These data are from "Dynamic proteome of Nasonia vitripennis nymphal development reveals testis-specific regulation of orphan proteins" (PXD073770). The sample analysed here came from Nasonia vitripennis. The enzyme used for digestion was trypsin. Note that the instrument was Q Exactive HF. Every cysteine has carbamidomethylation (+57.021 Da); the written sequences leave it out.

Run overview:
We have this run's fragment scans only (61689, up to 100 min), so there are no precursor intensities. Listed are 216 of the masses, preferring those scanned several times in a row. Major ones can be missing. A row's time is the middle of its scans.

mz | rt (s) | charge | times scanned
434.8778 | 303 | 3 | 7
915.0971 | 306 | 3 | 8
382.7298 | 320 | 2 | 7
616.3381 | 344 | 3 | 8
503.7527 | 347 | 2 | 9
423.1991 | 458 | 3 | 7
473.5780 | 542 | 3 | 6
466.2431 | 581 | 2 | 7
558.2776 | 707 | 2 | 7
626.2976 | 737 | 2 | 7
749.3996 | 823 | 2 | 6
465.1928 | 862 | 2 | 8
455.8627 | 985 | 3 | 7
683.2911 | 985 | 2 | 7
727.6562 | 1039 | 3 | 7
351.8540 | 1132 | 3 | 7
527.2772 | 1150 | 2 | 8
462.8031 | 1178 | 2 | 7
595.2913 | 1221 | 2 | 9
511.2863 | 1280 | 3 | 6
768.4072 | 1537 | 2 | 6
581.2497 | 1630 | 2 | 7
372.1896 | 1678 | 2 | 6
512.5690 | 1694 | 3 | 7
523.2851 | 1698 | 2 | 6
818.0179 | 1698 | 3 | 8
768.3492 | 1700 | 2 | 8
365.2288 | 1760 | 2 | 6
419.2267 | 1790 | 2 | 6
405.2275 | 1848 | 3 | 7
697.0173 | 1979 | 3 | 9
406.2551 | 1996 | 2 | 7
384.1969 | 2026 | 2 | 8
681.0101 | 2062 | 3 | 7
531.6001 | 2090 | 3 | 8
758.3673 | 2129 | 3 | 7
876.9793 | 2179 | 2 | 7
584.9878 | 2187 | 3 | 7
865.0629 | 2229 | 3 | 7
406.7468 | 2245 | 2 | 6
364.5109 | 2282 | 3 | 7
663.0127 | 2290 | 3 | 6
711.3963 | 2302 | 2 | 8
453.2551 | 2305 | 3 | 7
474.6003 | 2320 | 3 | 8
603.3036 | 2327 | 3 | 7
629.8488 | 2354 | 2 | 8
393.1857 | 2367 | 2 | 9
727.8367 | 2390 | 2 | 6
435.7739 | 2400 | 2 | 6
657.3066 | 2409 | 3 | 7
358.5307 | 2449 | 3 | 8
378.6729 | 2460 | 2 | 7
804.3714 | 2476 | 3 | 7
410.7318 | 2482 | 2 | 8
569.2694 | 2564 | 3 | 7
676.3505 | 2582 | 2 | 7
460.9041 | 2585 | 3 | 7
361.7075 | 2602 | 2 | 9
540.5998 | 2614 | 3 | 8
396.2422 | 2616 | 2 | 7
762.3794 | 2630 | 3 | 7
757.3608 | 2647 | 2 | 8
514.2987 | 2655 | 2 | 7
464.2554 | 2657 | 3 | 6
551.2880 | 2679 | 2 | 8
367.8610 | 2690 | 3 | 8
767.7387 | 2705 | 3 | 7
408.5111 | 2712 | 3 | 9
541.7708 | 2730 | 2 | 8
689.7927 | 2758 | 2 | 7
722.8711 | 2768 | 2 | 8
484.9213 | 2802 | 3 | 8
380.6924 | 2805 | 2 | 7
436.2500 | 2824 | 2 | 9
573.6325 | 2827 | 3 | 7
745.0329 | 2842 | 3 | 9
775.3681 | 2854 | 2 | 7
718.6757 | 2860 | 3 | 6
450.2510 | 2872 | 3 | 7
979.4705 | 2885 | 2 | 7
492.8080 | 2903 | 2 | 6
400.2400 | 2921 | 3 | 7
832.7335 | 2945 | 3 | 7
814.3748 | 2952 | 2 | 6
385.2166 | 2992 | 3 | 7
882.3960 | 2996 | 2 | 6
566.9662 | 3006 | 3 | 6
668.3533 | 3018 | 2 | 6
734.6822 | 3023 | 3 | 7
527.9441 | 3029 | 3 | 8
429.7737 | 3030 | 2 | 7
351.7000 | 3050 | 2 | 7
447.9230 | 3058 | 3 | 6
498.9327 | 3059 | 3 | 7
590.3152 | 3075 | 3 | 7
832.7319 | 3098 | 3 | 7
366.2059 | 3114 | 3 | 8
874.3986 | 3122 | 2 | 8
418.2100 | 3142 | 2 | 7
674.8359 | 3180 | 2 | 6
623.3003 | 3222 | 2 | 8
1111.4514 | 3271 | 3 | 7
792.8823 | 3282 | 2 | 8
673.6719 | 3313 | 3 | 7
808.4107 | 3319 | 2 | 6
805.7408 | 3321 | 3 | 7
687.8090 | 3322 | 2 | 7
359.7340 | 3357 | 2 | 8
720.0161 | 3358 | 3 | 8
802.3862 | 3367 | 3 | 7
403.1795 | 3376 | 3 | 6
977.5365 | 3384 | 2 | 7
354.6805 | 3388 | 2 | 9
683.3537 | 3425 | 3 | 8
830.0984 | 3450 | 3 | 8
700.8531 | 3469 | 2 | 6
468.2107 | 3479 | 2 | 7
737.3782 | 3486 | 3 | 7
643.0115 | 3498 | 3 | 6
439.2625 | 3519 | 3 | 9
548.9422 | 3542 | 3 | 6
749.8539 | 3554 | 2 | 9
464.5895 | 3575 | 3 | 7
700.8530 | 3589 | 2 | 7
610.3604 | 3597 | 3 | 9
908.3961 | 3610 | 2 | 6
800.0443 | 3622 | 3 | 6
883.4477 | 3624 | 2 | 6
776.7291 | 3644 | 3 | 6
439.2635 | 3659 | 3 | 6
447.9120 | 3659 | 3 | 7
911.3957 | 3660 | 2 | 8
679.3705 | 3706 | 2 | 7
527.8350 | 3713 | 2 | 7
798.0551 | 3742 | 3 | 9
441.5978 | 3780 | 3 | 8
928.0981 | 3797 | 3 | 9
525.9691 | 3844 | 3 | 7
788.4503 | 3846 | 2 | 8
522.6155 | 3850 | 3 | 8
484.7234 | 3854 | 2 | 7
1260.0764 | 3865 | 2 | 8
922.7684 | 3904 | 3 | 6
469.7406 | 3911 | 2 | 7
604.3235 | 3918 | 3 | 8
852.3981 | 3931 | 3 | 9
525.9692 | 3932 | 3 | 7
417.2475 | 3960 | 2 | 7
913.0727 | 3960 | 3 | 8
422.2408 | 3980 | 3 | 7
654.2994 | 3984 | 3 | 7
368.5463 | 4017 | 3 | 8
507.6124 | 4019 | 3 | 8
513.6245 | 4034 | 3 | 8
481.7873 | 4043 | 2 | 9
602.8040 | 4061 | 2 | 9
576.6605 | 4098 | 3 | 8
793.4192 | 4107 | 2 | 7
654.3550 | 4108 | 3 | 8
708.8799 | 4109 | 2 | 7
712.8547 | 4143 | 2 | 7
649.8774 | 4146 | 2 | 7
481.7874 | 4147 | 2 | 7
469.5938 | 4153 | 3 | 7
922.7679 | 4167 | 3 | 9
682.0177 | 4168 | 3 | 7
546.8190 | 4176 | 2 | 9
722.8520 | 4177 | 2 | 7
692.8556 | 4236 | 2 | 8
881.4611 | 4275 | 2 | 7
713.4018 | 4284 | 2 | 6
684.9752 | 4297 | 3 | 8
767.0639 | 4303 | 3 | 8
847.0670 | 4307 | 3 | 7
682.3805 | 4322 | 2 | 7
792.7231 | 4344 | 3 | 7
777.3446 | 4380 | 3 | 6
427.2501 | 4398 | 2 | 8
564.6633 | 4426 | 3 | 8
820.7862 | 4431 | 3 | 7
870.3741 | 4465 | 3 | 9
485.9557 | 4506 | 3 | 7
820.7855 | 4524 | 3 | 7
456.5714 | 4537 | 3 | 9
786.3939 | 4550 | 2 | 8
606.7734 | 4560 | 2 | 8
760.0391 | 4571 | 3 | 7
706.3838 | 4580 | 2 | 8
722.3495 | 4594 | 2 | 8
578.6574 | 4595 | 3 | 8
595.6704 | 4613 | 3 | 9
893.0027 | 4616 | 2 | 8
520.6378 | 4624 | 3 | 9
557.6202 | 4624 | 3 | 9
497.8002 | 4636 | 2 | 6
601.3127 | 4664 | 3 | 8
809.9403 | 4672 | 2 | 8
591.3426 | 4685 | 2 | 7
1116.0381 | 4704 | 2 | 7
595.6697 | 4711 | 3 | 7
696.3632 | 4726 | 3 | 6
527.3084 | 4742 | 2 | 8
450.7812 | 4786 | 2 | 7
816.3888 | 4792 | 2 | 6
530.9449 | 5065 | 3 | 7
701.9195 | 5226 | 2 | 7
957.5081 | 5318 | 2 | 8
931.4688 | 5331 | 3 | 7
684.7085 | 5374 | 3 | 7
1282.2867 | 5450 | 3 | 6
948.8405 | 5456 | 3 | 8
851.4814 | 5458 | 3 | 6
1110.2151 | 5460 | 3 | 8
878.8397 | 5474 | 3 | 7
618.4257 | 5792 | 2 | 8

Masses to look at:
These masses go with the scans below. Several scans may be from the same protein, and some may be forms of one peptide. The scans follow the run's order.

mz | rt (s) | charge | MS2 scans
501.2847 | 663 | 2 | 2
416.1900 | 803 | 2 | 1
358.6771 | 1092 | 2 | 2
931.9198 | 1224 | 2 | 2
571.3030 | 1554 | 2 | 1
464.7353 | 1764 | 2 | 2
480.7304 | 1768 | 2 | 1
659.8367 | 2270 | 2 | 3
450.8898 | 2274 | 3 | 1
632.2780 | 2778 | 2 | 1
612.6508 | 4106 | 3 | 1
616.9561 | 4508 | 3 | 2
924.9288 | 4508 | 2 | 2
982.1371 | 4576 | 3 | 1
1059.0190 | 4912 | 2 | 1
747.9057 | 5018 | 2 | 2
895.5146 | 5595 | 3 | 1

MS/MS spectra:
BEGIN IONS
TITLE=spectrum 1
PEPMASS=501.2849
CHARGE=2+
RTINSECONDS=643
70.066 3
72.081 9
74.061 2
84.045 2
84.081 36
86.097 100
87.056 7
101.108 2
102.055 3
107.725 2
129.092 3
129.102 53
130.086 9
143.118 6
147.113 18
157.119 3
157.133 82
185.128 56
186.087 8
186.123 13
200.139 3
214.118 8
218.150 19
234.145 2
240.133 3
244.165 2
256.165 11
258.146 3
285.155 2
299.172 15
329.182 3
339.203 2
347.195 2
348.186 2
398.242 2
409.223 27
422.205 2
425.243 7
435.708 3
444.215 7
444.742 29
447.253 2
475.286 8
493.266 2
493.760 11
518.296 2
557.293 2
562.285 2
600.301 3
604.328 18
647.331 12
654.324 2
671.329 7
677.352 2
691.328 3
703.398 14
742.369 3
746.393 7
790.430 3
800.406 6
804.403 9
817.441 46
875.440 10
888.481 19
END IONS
Likeliest peptide: IANVEKEAK (0.99)
From: H(+)-transporting two-sector ATPase (100121100, A0A7M7GEF0)
Peak annotations: V immonium at 72.08; E-H2O immonium at 84.05; K-NH3 immonium at 84.08; L/I immonium at 86.10; N immonium at 87.06; K immonium at 101.11; E immonium at 102.06; y1-H2O at 129.10; y1-NH3 at 130.09; y1 at 147.11; a2 at 157.13; b2 at 185.13; int. AN at 186.09; int. NV-CO at 186.12; int. NV at 214.12; y2 at 218.15; int. EK-H2O at 240.13; int. EK at 258.15; int. ANV at 285.16; b3 at 299.17; y3-H2O at 329.18; y3 at 347.20; b4 at 398.24; y7^2 at 409.22; y8^2 at 444.74; y4 at 475.29; y5 at 604.33; y6 at 703.40; y7-NH3 at 800.41; y7 at 817.44; y8 at 888.48
Likely interfering peptide: KALEDVNSK, charge 2, m/z 502.27; its peaks: b2 at 200.14; y2 at 234.15; y3 at 348.19; y4 at 447.25; b5 at 557.29; y5 at 562.29; y6 at 691.33; y8 at 875.44

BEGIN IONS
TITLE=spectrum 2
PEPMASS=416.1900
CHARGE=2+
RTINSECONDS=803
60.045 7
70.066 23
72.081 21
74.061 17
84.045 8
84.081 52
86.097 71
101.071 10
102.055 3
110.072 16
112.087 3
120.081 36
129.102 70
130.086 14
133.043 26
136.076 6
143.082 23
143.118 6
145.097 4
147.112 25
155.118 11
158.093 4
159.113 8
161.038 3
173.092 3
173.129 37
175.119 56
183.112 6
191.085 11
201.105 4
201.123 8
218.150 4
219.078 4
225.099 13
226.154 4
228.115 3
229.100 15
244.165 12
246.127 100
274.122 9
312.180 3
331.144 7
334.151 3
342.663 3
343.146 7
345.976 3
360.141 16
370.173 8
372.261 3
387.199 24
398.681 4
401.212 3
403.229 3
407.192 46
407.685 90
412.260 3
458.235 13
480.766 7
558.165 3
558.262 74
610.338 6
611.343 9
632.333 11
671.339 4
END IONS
Likeliest peptide: CLGNPDR (0.90)
From: H(+)-transporting two-sector ATPase (100121100, A0A7M7GEF0)
Peak annotations: P immonium at 70.07; L/I immonium at 86.10; R-NH3 immonium at 112.09; a1 at 133.04; y1-NH3 at 158.09; y1 at 175.12; a2 at 246.13; b2 at 274.12; b3 at 331.14; y3-NH3 at 370.17; y3 at 387.20; parent-H2O^2 at 407.19; y5 at 558.26; y6 at 671.34

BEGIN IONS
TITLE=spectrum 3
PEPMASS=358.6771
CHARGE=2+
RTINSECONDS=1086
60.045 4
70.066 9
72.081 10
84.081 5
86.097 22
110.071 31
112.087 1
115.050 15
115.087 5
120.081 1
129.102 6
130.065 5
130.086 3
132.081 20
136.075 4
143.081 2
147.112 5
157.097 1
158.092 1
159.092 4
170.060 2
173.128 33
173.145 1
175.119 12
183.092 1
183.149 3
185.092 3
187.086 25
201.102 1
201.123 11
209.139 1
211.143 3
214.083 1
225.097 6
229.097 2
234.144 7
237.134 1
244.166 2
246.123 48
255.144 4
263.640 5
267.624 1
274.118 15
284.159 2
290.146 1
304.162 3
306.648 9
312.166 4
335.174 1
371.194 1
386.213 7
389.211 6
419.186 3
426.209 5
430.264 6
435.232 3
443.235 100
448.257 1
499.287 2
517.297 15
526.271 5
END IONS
Likeliest peptide: SWGGGPR (0.75)
From: RRM domain-containing protein (A0A7M7QTA2), if the peptide is right
Peak annotations: a1 at 60.05; P immonium at 70.07; R-NH3 immonium at 112.09; int. GG at 115.05; y1-NH3 at 158.09; W immonium at 159.09; y1 at 175.12; a2 at 246.12; y2-NH3 at 255.14; b2 at 274.12; y6-NH3^2 at 306.65; y3-NH3 at 312.17; y4 at 386.21; y5-NH3 at 426.21; y5 at 443.24

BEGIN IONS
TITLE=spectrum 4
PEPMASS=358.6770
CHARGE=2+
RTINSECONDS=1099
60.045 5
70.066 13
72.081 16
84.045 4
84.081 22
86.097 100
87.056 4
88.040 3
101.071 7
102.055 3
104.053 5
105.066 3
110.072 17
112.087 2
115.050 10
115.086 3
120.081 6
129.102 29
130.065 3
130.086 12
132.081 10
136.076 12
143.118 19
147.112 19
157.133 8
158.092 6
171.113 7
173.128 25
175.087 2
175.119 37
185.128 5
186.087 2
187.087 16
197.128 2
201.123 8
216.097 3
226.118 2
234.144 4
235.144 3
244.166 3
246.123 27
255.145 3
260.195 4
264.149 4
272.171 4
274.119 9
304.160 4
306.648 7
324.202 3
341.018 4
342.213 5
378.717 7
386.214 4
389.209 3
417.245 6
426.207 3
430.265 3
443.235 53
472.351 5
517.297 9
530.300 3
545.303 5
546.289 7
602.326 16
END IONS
Likeliest peptide: SWGGGPR (0.95)
From: RRM domain-containing protein (A0A7M7QTA2)
Peak annotations: a1 at 60.05; P immonium at 70.07; R-NH3 immonium at 112.09; y1-NH3 at 158.09; y1 at 175.12; a2 at 246.12; y2-NH3 at 255.15; y2 at 272.17; b2 at 274.12; y6-NH3^2 at 306.65; y4 at 386.21; y5-NH3 at 426.21; y5 at 443.24

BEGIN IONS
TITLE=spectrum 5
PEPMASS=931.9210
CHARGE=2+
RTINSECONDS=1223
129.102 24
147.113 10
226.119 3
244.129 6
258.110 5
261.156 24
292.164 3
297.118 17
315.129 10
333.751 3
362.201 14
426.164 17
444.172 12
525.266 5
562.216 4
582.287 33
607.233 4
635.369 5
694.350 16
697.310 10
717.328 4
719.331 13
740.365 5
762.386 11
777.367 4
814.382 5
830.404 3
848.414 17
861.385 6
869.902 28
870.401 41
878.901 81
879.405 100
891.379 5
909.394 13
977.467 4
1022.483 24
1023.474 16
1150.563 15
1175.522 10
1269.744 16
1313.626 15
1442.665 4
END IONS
Likeliest peptide: no peptide assigned

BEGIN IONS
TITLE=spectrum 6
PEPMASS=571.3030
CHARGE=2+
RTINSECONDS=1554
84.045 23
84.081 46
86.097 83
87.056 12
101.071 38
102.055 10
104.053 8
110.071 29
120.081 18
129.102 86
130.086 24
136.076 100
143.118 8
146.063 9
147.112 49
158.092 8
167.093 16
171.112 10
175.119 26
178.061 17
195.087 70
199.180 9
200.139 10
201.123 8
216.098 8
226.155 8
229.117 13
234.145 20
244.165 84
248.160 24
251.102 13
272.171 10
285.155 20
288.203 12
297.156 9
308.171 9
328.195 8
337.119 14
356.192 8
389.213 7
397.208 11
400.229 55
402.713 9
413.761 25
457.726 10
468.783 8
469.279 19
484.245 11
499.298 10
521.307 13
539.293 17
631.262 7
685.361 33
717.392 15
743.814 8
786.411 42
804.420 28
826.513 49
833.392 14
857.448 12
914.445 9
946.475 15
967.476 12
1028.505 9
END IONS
Likeliest peptide: LGNATDAVPQR (0.99)
From: UBC core domain-containing protein (100118272, A0A7M7GCS7)
Peak annotations: Q-NH3 immonium at 84.05; L/I immonium at 86.10; N immonium at 87.06; Q immonium at 101.07; a2 at 143.12; y1-NH3 at 158.09; b2 at 171.11; y1 at 175.12; b3 at 285.16; a4 at 328.20; b4 at 356.19; y3 at 400.23; y4 at 499.30; y6 at 685.36; y7 at 786.41; y8 at 857.45; b10 at 967.48; y10 at 1028.51

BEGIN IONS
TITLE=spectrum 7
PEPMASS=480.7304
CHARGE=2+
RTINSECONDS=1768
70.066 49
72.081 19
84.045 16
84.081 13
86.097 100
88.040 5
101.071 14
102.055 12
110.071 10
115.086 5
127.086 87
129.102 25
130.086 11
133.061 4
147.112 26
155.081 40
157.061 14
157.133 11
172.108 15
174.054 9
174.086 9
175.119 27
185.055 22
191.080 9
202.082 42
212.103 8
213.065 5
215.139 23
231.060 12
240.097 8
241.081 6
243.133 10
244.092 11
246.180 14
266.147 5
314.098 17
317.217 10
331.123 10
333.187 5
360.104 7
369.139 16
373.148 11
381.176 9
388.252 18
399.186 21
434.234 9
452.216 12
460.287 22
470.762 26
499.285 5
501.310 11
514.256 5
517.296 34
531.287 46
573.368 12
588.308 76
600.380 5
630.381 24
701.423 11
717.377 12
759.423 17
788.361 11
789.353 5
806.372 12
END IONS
Likeliest peptide: GPW[Dioxidation]GPTASR (0.90)
From: RRM domain-containing protein (A0A7M7QTA2)
Peak annotations: P immonium at 70.07; a2 at 127.09; b2 at 155.08; y1 at 175.12; y5^2 at 266.15; y3 at 333.19; b3 at 373.15; y4 at 434.23; y8^2 at 452.22; y5-NH3 at 514.26; y5 at 531.29; y6 at 588.31; y7-H2O at 788.36; y7-NH3 at 789.35; y7 at 806.37

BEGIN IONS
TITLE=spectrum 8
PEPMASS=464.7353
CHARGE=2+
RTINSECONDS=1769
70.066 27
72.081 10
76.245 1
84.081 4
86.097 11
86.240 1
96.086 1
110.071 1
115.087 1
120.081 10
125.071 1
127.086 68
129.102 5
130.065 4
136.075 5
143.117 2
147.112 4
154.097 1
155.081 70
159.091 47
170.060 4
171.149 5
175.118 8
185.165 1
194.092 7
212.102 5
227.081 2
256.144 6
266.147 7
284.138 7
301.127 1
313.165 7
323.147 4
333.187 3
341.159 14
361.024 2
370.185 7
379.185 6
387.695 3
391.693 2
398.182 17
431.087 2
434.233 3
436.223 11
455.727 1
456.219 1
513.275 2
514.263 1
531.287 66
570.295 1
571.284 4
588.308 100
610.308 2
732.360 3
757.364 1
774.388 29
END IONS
Relative to scan 7, the neutral mass is about 31.99 Da lighter. Recurring here: scan 7's b2, y1, y3, y4, y5, y5^2 and y6. Moved by the same mass, divided by the ion's charge: that scan's b3 to 341.16, y7 to 774.39, y8^2 to 436.22.
Likeliest peptide: GPWGPTASR (0.99)
From: RRM domain-containing protein (A0A7M7QTA2)
Peak annotations: P immonium at 70.07; a2 at 127.09; b2 at 155.08; W immonium at 159.09; y1 at 175.12; int. PW-CO at 256.14; y5^2 at 266.15; int. PW at 284.14; a3 at 313.17; b3-H2O at 323.15; y3 at 333.19; b3 at 341.16; a4 at 370.19; y7-NH3^2 at 379.19; y7^2 at 387.70; b4 at 398.18; y4 at 434.23; y8^2 at 436.22; parent-H2O^2 at 455.73; parent-NH3^2 at 456.22; y5-H2O at 513.28; y5-NH3 at 514.26; y5 at 531.29; y6-H2O at 570.30; y6-NH3 at 571.28; y6 at 588.31; y7-NH3 at 757.36; y7 at 774.39

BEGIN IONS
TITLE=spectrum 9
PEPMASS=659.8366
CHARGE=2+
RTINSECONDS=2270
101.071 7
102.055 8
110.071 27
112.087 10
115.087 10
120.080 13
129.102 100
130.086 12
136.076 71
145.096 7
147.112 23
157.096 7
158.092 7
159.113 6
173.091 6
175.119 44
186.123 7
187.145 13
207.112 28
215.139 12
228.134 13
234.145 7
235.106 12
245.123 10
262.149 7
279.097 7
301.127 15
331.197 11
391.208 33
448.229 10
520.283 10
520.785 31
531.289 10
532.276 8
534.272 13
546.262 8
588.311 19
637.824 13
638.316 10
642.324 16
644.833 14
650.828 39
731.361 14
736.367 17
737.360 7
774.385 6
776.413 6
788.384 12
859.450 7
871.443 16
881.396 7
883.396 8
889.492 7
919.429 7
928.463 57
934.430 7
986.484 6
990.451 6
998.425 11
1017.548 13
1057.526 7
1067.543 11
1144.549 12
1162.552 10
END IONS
Against scan 8, this peptide measures about 390.20 Da heavier. Recurring here: scan 8's y1, y5, y6 and y7. Moved by the same mass: scan 8's b3 to 731.36 (b6 here), b4 to 788.38 (b7 here).
Likeliest peptide: SFRGPWGPTASR (0.99)
From: RRM domain-containing protein (A0A7M7QTA2)
Peak annotations: R-NH3 immonium at 112.09; F immonium at 120.08; y1-NH3 at 158.09; y1 at 175.12; a2 at 207.11; b2 at 235.11; y2-NH3 at 245.12; y2 at 262.15; b3 at 391.21; b4 at 448.23; y5 at 531.29; y10-NH3^2 at 534.27; y6 at 588.31; parent-H2O^2 at 650.83; b6 at 731.36; y7 at 774.39; b7 at 788.38; y8 at 871.44; y9 at 928.46; b9 at 986.48; b10 at 1057.53; y10-NH3 at 1067.54; b11 at 1144.55

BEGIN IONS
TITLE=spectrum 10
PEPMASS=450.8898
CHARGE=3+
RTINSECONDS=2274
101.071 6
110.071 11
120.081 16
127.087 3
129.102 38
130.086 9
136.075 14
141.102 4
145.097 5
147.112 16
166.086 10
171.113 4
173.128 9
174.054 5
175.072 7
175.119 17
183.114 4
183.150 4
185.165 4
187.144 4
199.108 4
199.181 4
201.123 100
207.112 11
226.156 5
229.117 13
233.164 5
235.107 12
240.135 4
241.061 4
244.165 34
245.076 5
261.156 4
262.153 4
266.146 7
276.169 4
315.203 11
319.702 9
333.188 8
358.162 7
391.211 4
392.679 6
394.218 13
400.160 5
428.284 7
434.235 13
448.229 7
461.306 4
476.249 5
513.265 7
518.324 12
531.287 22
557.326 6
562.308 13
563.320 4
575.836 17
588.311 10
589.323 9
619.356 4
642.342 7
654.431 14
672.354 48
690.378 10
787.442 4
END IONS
Compared with scan 9, this peptide measures about 31.99 Da heavier. Recurring here: that scan's b2, b3, b4, y1, y2, y5 and y6.
Likeliest peptide: SFRGPW[Dioxidation]GPTASR (0.85)
From: RRM domain-containing protein (A0A7M7QTA2)
Peak annotations: F immonium at 120.08; y1 at 175.12; a2 at 207.11; b2 at 235.11; y2 at 262.15; y5^2 at 266.15; y3 at 333.19; b3 at 391.21; y4 at 434.24; b4 at 448.23; y5 at 531.29; y6 at 588.31

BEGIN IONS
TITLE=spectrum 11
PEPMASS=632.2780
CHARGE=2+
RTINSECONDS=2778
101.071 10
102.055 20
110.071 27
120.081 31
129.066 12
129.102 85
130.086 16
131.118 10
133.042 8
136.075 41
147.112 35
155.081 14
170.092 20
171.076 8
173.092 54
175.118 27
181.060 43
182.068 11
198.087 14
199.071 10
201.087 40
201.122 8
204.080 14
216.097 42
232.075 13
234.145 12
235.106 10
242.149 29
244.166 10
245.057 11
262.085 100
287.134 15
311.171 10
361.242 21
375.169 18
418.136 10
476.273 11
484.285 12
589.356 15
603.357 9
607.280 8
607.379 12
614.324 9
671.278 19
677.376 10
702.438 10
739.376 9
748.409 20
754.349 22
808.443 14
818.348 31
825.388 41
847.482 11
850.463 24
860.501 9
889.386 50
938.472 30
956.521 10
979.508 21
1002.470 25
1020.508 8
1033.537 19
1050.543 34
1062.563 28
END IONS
Likeliest peptide: NM[Oxidation]IAFYDM[Oxidation]AR (0.99)
From: H(+)-transporting two-sector ATPase (100121100, A0A7M7GEF0)
Peak annotations: F immonium at 120.08; Y immonium at 136.08; y1 at 175.12; b2-CH4SO at 198.09; b2-NH3 at 245.06; b2 at 262.09; b3-CH4SO at 311.17; b3 at 375.17; y5-CH4SO at 607.28; y5 at 671.28; y6-CH4SO at 754.35; y6 at 818.35; y7-CH4SO at 825.39; y7 at 889.39; y8-CH4SO at 938.47; y8 at 1002.47
Likely interfering peptide: AESDGTILLESK, charge 2, m/z 631.83; its peaks: y1 at 147.11; b2 at 201.09; y2 at 234.15; y4 at 476.27; y5 at 589.36; y6 at 702.44; y8 at 860.50; y10 at 1062.56

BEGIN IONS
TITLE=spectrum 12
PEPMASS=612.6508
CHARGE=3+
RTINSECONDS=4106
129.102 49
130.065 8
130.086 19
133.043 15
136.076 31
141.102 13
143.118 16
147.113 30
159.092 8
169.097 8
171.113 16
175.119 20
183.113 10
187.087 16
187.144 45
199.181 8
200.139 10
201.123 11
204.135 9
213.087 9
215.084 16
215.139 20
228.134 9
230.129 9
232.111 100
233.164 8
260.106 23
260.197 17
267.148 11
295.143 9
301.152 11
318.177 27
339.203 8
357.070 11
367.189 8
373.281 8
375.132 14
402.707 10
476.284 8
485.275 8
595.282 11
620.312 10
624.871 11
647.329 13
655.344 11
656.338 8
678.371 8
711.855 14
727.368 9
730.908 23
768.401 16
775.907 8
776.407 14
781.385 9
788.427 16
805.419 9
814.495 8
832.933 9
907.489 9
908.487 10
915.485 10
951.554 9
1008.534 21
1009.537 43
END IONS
Likeliest peptide: CVDPDSPLHNDLVLLK with an M+1 precursor (0.99)
From: UBC core domain-containing protein (100118272, A0A7M7GCS7)
Peak annotations: y1-H2O at 129.10; y1-NH3 at 130.09; a1 at 133.04; y1 at 147.11; y3^2 at 187.14; a2 at 232.11; b2 at 260.11; y2 at 260.20; y3 at 373.28; b3 at 375.13; y8^2 at 476.28; y11^2 at 624.87; y13^2 at 730.91; y14^2 at 788.43; y7 at 814.50; y8 at 951.55

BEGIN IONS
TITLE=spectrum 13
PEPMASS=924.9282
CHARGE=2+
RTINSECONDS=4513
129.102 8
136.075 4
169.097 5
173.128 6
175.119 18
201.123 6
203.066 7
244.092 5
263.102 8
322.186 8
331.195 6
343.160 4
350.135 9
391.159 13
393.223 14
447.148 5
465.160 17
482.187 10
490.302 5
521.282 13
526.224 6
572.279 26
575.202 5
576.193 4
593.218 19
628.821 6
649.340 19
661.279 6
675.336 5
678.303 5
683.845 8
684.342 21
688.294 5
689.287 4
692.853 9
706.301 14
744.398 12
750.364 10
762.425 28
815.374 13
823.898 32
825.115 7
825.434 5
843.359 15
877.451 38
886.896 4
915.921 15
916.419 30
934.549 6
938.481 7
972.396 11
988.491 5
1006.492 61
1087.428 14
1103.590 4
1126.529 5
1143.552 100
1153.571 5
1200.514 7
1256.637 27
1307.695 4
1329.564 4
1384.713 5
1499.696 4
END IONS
Likeliest peptide: SDFDQLHEDIQQAFR (0.99)
From: H(+)-transporting two-sector ATPase (100121100, A0A7M7GEF0)
Peak annotations: y1 at 175.12; b2 at 203.07; int. DQ at 244.09; int. DF at 263.10; y2 at 322.19; b3 at 350.14; int. FDQ at 391.16; y3 at 393.22; b4-H2O at 447.15; b4 at 465.16; y4 at 521.28; y9^2 at 572.28; b5-NH3 at 576.19; b5 at 593.22; y10^2 at 628.82; y5 at 649.34; a6 at 678.30; y11-H2O^2 at 683.85; y11-NH3^2 at 684.34; b6-H2O at 688.29; y11^2 at 692.85; b6 at 706.30; y12^2 at 750.36; y6 at 762.43; y13^2 at 823.90; b7 at 843.36; y7 at 877.45; parent-H2O^2 at 915.92; parent-NH3^2 at 916.42; b8 at 972.40; y8-H2O at 988.49; y8 at 1006.49; b9 at 1087.43; y9-NH3 at 1126.53; y9 at 1143.55; b10 at 1200.51; y10 at 1256.64

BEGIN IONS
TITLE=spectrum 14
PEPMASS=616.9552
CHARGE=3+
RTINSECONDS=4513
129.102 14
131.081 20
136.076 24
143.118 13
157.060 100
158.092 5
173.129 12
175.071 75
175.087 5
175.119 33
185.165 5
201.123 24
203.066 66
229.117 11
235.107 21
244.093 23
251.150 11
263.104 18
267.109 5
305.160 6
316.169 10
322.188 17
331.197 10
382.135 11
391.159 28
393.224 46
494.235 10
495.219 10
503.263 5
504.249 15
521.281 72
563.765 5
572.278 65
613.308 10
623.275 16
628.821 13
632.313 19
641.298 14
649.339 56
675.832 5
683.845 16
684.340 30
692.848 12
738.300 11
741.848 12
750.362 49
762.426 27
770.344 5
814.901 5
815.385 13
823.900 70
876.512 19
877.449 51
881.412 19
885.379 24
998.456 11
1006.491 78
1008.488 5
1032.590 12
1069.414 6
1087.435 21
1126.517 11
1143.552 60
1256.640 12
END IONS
Same neutral mass as scan 13, in a different charge state and at about the same time. The peaks in common include that scan's y8, y9, y9^2, y10, y10^2, y11^2, y12^2 and y13^2.
Likeliest peptide: SDFDQLHEDIQQAFR (0.99)
From: H(+)-transporting two-sector ATPase (100121100, A0A7M7GEF0)
Peak annotations: y1-NH3 at 158.09; a2 at 175.07; y1 at 175.12; int. DI-CO at 201.12; b2 at 203.07; int. DI at 229.12; int. DF-CO at 235.11; int. DQ at 244.09; int. LH at 251.15; int. DF at 263.10; int. HE at 267.11; y2-NH3 at 305.16; y2 at 322.19; int. HED at 382.14; int. FDQ at 391.16; y3 at 393.22; int. DQLH at 494.24; int. LHED at 495.22; y4-NH3 at 504.25; y4 at 521.28; y9-NH3^2 at 563.77; y9^2 at 572.28; y10^2 at 628.82; y5-NH3 at 632.31; y5 at 649.34; y11-H2O^2 at 683.85; y11-NH3^2 at 684.34; y11^2 at 692.85; y12-NH3^2 at 741.85; y12^2 at 750.36; y6 at 762.43; y13-H2O^2 at 814.90; y13-NH3^2 at 815.39; y13^2 at 823.90; y7 at 877.45; y14^2 at 881.41; y8 at 1006.49; b9-H2O at 1069.41; b9 at 1087.44; y9-NH3 at 1126.52; y9 at 1143.55; y10 at 1256.64

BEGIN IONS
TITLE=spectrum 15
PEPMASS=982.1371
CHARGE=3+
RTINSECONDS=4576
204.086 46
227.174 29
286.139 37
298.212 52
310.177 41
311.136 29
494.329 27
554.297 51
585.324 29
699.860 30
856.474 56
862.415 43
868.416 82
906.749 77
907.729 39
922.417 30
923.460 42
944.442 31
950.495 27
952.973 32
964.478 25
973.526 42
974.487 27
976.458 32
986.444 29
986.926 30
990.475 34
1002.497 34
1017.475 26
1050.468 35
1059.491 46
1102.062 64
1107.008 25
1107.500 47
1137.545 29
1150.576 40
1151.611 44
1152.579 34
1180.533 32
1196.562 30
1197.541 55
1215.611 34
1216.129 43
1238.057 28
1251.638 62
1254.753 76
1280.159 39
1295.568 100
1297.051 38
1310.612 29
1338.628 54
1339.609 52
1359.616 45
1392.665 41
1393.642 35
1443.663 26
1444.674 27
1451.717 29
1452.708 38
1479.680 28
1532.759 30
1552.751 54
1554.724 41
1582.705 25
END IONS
Likeliest peptide: LLKDDFLQQNSYSPYDRFCPFYK (0.99)
From: H(+)-transporting two-sector ATPase (100121100, A0A7M7GEF0)
Peak annotations: b2 at 227.17; y2 at 310.18; y4 at 554.30; b5 at 585.32; y21^3 at 906.75; y14^2 at 922.42; y22^3 at 944.44; b8 at 973.53; parent-NH3^3 at 976.46; y15^2 at 986.44; y16^2 at 1050.47; y17^2 at 1107.01; y18^2 at 1180.53; y19^2 at 1238.06; y9 at 1295.57; y21^2 at 1359.62; y10 at 1392.67; y11 at 1479.68; b13 at 1552.75

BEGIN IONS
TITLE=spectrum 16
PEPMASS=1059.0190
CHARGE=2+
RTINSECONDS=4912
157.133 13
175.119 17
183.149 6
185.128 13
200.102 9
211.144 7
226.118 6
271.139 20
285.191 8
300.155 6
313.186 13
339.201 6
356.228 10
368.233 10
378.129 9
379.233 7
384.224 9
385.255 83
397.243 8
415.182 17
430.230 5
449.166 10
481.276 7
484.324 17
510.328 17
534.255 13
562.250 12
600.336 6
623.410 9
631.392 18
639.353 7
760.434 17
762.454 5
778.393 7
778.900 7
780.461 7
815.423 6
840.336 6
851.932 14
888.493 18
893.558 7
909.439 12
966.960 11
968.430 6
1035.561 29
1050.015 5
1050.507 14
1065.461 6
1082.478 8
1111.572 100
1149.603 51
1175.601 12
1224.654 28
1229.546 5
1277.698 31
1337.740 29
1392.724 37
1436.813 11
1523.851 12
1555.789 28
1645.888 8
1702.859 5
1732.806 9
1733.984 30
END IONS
Likeliest peptide: ALDDFYDKNFQEFVPLR (0.99)
From: H(+)-transporting two-sector ATPase (100121100, A0A7M7GEF0)
Peak annotations: a2 at 157.13; y1 at 175.12; int. PL-CO at 183.15; b2 at 185.13; int. PL at 211.14; b3 at 300.16; y3-NH3 at 368.23; int. DDF at 378.13; y3 at 385.26; b4 at 415.18; y4 at 484.32; a5 at 534.26; b5 at 562.25; y5 at 631.39; y10^2 at 639.35; y6 at 760.43; y12^2 at 778.39; y12^2+i at 778.90; b7 at 840.34; y13^2 at 851.93; y7 at 888.49; y14^2 at 909.44; y15^2 at 966.96; b8 at 968.43; y8 at 1035.56; parent-H2O^2 at 1050.02; parent-NH3^2 at 1050.51; b9 at 1082.48; y9 at 1149.60; b10 at 1229.55; y10 at 1277.70; y11 at 1392.72; y12 at 1555.79; y13 at 1702.86

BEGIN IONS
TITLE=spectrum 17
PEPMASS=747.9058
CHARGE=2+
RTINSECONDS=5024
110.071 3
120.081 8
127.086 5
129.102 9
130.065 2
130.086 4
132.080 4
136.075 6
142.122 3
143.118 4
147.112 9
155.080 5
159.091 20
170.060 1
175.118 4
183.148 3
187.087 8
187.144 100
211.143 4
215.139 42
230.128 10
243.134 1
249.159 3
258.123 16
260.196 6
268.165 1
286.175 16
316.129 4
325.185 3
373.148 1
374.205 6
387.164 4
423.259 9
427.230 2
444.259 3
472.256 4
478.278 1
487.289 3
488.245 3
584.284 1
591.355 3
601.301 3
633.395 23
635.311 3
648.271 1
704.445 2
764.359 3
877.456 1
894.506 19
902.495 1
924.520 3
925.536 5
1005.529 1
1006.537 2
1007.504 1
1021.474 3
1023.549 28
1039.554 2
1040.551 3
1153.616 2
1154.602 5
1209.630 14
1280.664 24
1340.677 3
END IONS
Likeliest peptide: TIAWEFNPLYIK (0.99)
From: H(+)-transporting two-sector ATPase (100121100, A0A7M7GEF0)
Peak annotations: F immonium at 120.08; y1-H2O at 129.10; y1-NH3 at 130.09; Y immonium at 136.08; y1 at 147.11; W immonium at 159.09; int. PL-CO at 183.15; a2 at 187.14; int. PL at 211.14; b2 at 215.14; int. AW-CO at 230.13; int. AW at 258.12; y2 at 260.20; b3-H2O at 268.17; b3 at 286.18; int. WE at 316.13; int. NPL at 325.19; int. PLY at 374.21; int. AWE at 387.16; y3 at 423.26; a4 at 444.26; b4 at 472.26; int. PLYI at 487.29; b5 at 601.30; y5 at 633.40; y7 at 894.51; y8-H2O at 1005.53; y8 at 1023.55; y9 at 1209.63; y10 at 1280.66

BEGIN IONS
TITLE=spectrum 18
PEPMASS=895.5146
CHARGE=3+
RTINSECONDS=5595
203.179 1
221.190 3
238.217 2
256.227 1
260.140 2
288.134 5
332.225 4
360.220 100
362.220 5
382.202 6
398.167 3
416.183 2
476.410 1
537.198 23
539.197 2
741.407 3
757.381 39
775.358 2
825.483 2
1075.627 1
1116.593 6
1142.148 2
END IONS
Likeliest peptide: unidentified

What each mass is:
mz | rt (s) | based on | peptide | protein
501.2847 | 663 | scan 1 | IANVEKEAK | H(+)-transporting two-sector ATPase (A0A7M7GEF0)
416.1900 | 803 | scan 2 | CLGNPDR | H(+)-transporting two-sector ATPase (A0A7M7GEF0)
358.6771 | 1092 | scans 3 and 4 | SWGGGPR | RRM domain-containing protein (A0A7M7QTA2)
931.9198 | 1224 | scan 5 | unknown | -
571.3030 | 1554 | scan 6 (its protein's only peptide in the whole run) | LGNATDAVPQR | UBC core domain-containing protein (A0A7M7GCS7) (rests on one peptide)
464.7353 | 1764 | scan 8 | GPWGPTASR | RRM domain-containing protein (A0A7M7QTA2)
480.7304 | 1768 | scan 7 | GPW[Dioxidation]GPTASR | RRM domain-containing protein (A0A7M7QTA2)
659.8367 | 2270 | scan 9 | SFRGPWGPTASR | RRM domain-containing protein (A0A7M7QTA2)
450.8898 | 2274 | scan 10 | SFRGPW[Dioxidation]GPTASR | RRM domain-containing protein (A0A7M7QTA2)
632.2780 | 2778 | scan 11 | NM[Oxidation]IAFYDM[Oxidation]AR | H(+)-transporting two-sector ATPase (A0A7M7GEF0)
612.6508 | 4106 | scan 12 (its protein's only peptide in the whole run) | CVDPDSPLHNDLVLLK with an M+1 precursor | UBC core domain-containing protein (A0A7M7GCS7) (rests on one peptide)
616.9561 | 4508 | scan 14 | SDFDQLHEDIQQAFR | H(+)-transporting two-sector ATPase (A0A7M7GEF0)
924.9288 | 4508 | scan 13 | SDFDQLHEDIQQAFR | H(+)-transporting two-sector ATPase (A0A7M7GEF0)
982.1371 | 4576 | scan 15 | LLKDDFLQQNSYSPYDRFCPFYK | H(+)-transporting two-sector ATPase (A0A7M7GEF0)
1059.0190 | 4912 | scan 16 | ALDDFYDKNFQEFVPLR | H(+)-transporting two-sector ATPase (A0A7M7GEF0)
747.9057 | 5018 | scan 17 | TIAWEFNPLYIK | H(+)-transporting two-sector ATPase (A0A7M7GEF0)
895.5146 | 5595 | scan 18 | unknown | -

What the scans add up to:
- Scans 1, 2, 11, 13, 14, 15, 16 and 17: 7 peptides of H(+)-transporting two-sector ATPase (100121100, A0A7M7GEF0). These scans cover residues 6-14, 127-138, 390-396, 456-472, 510-532, 539-548 and 595-609 of its 613 residues.
- Scans 4, 7, 8, 9 and 10: 3 peptides of RRM domain-containing protein (A0A7M7QTA2). These scans cover residues 590-608 of its 652 residues. Scan 3 may belong here too.
- Scans 6 and 12: 2 peptides of UBC core domain-containing protein (100118272, A0A7M7GCS7). These scans cover residues 125-135 and 244-259 of its 383 residues.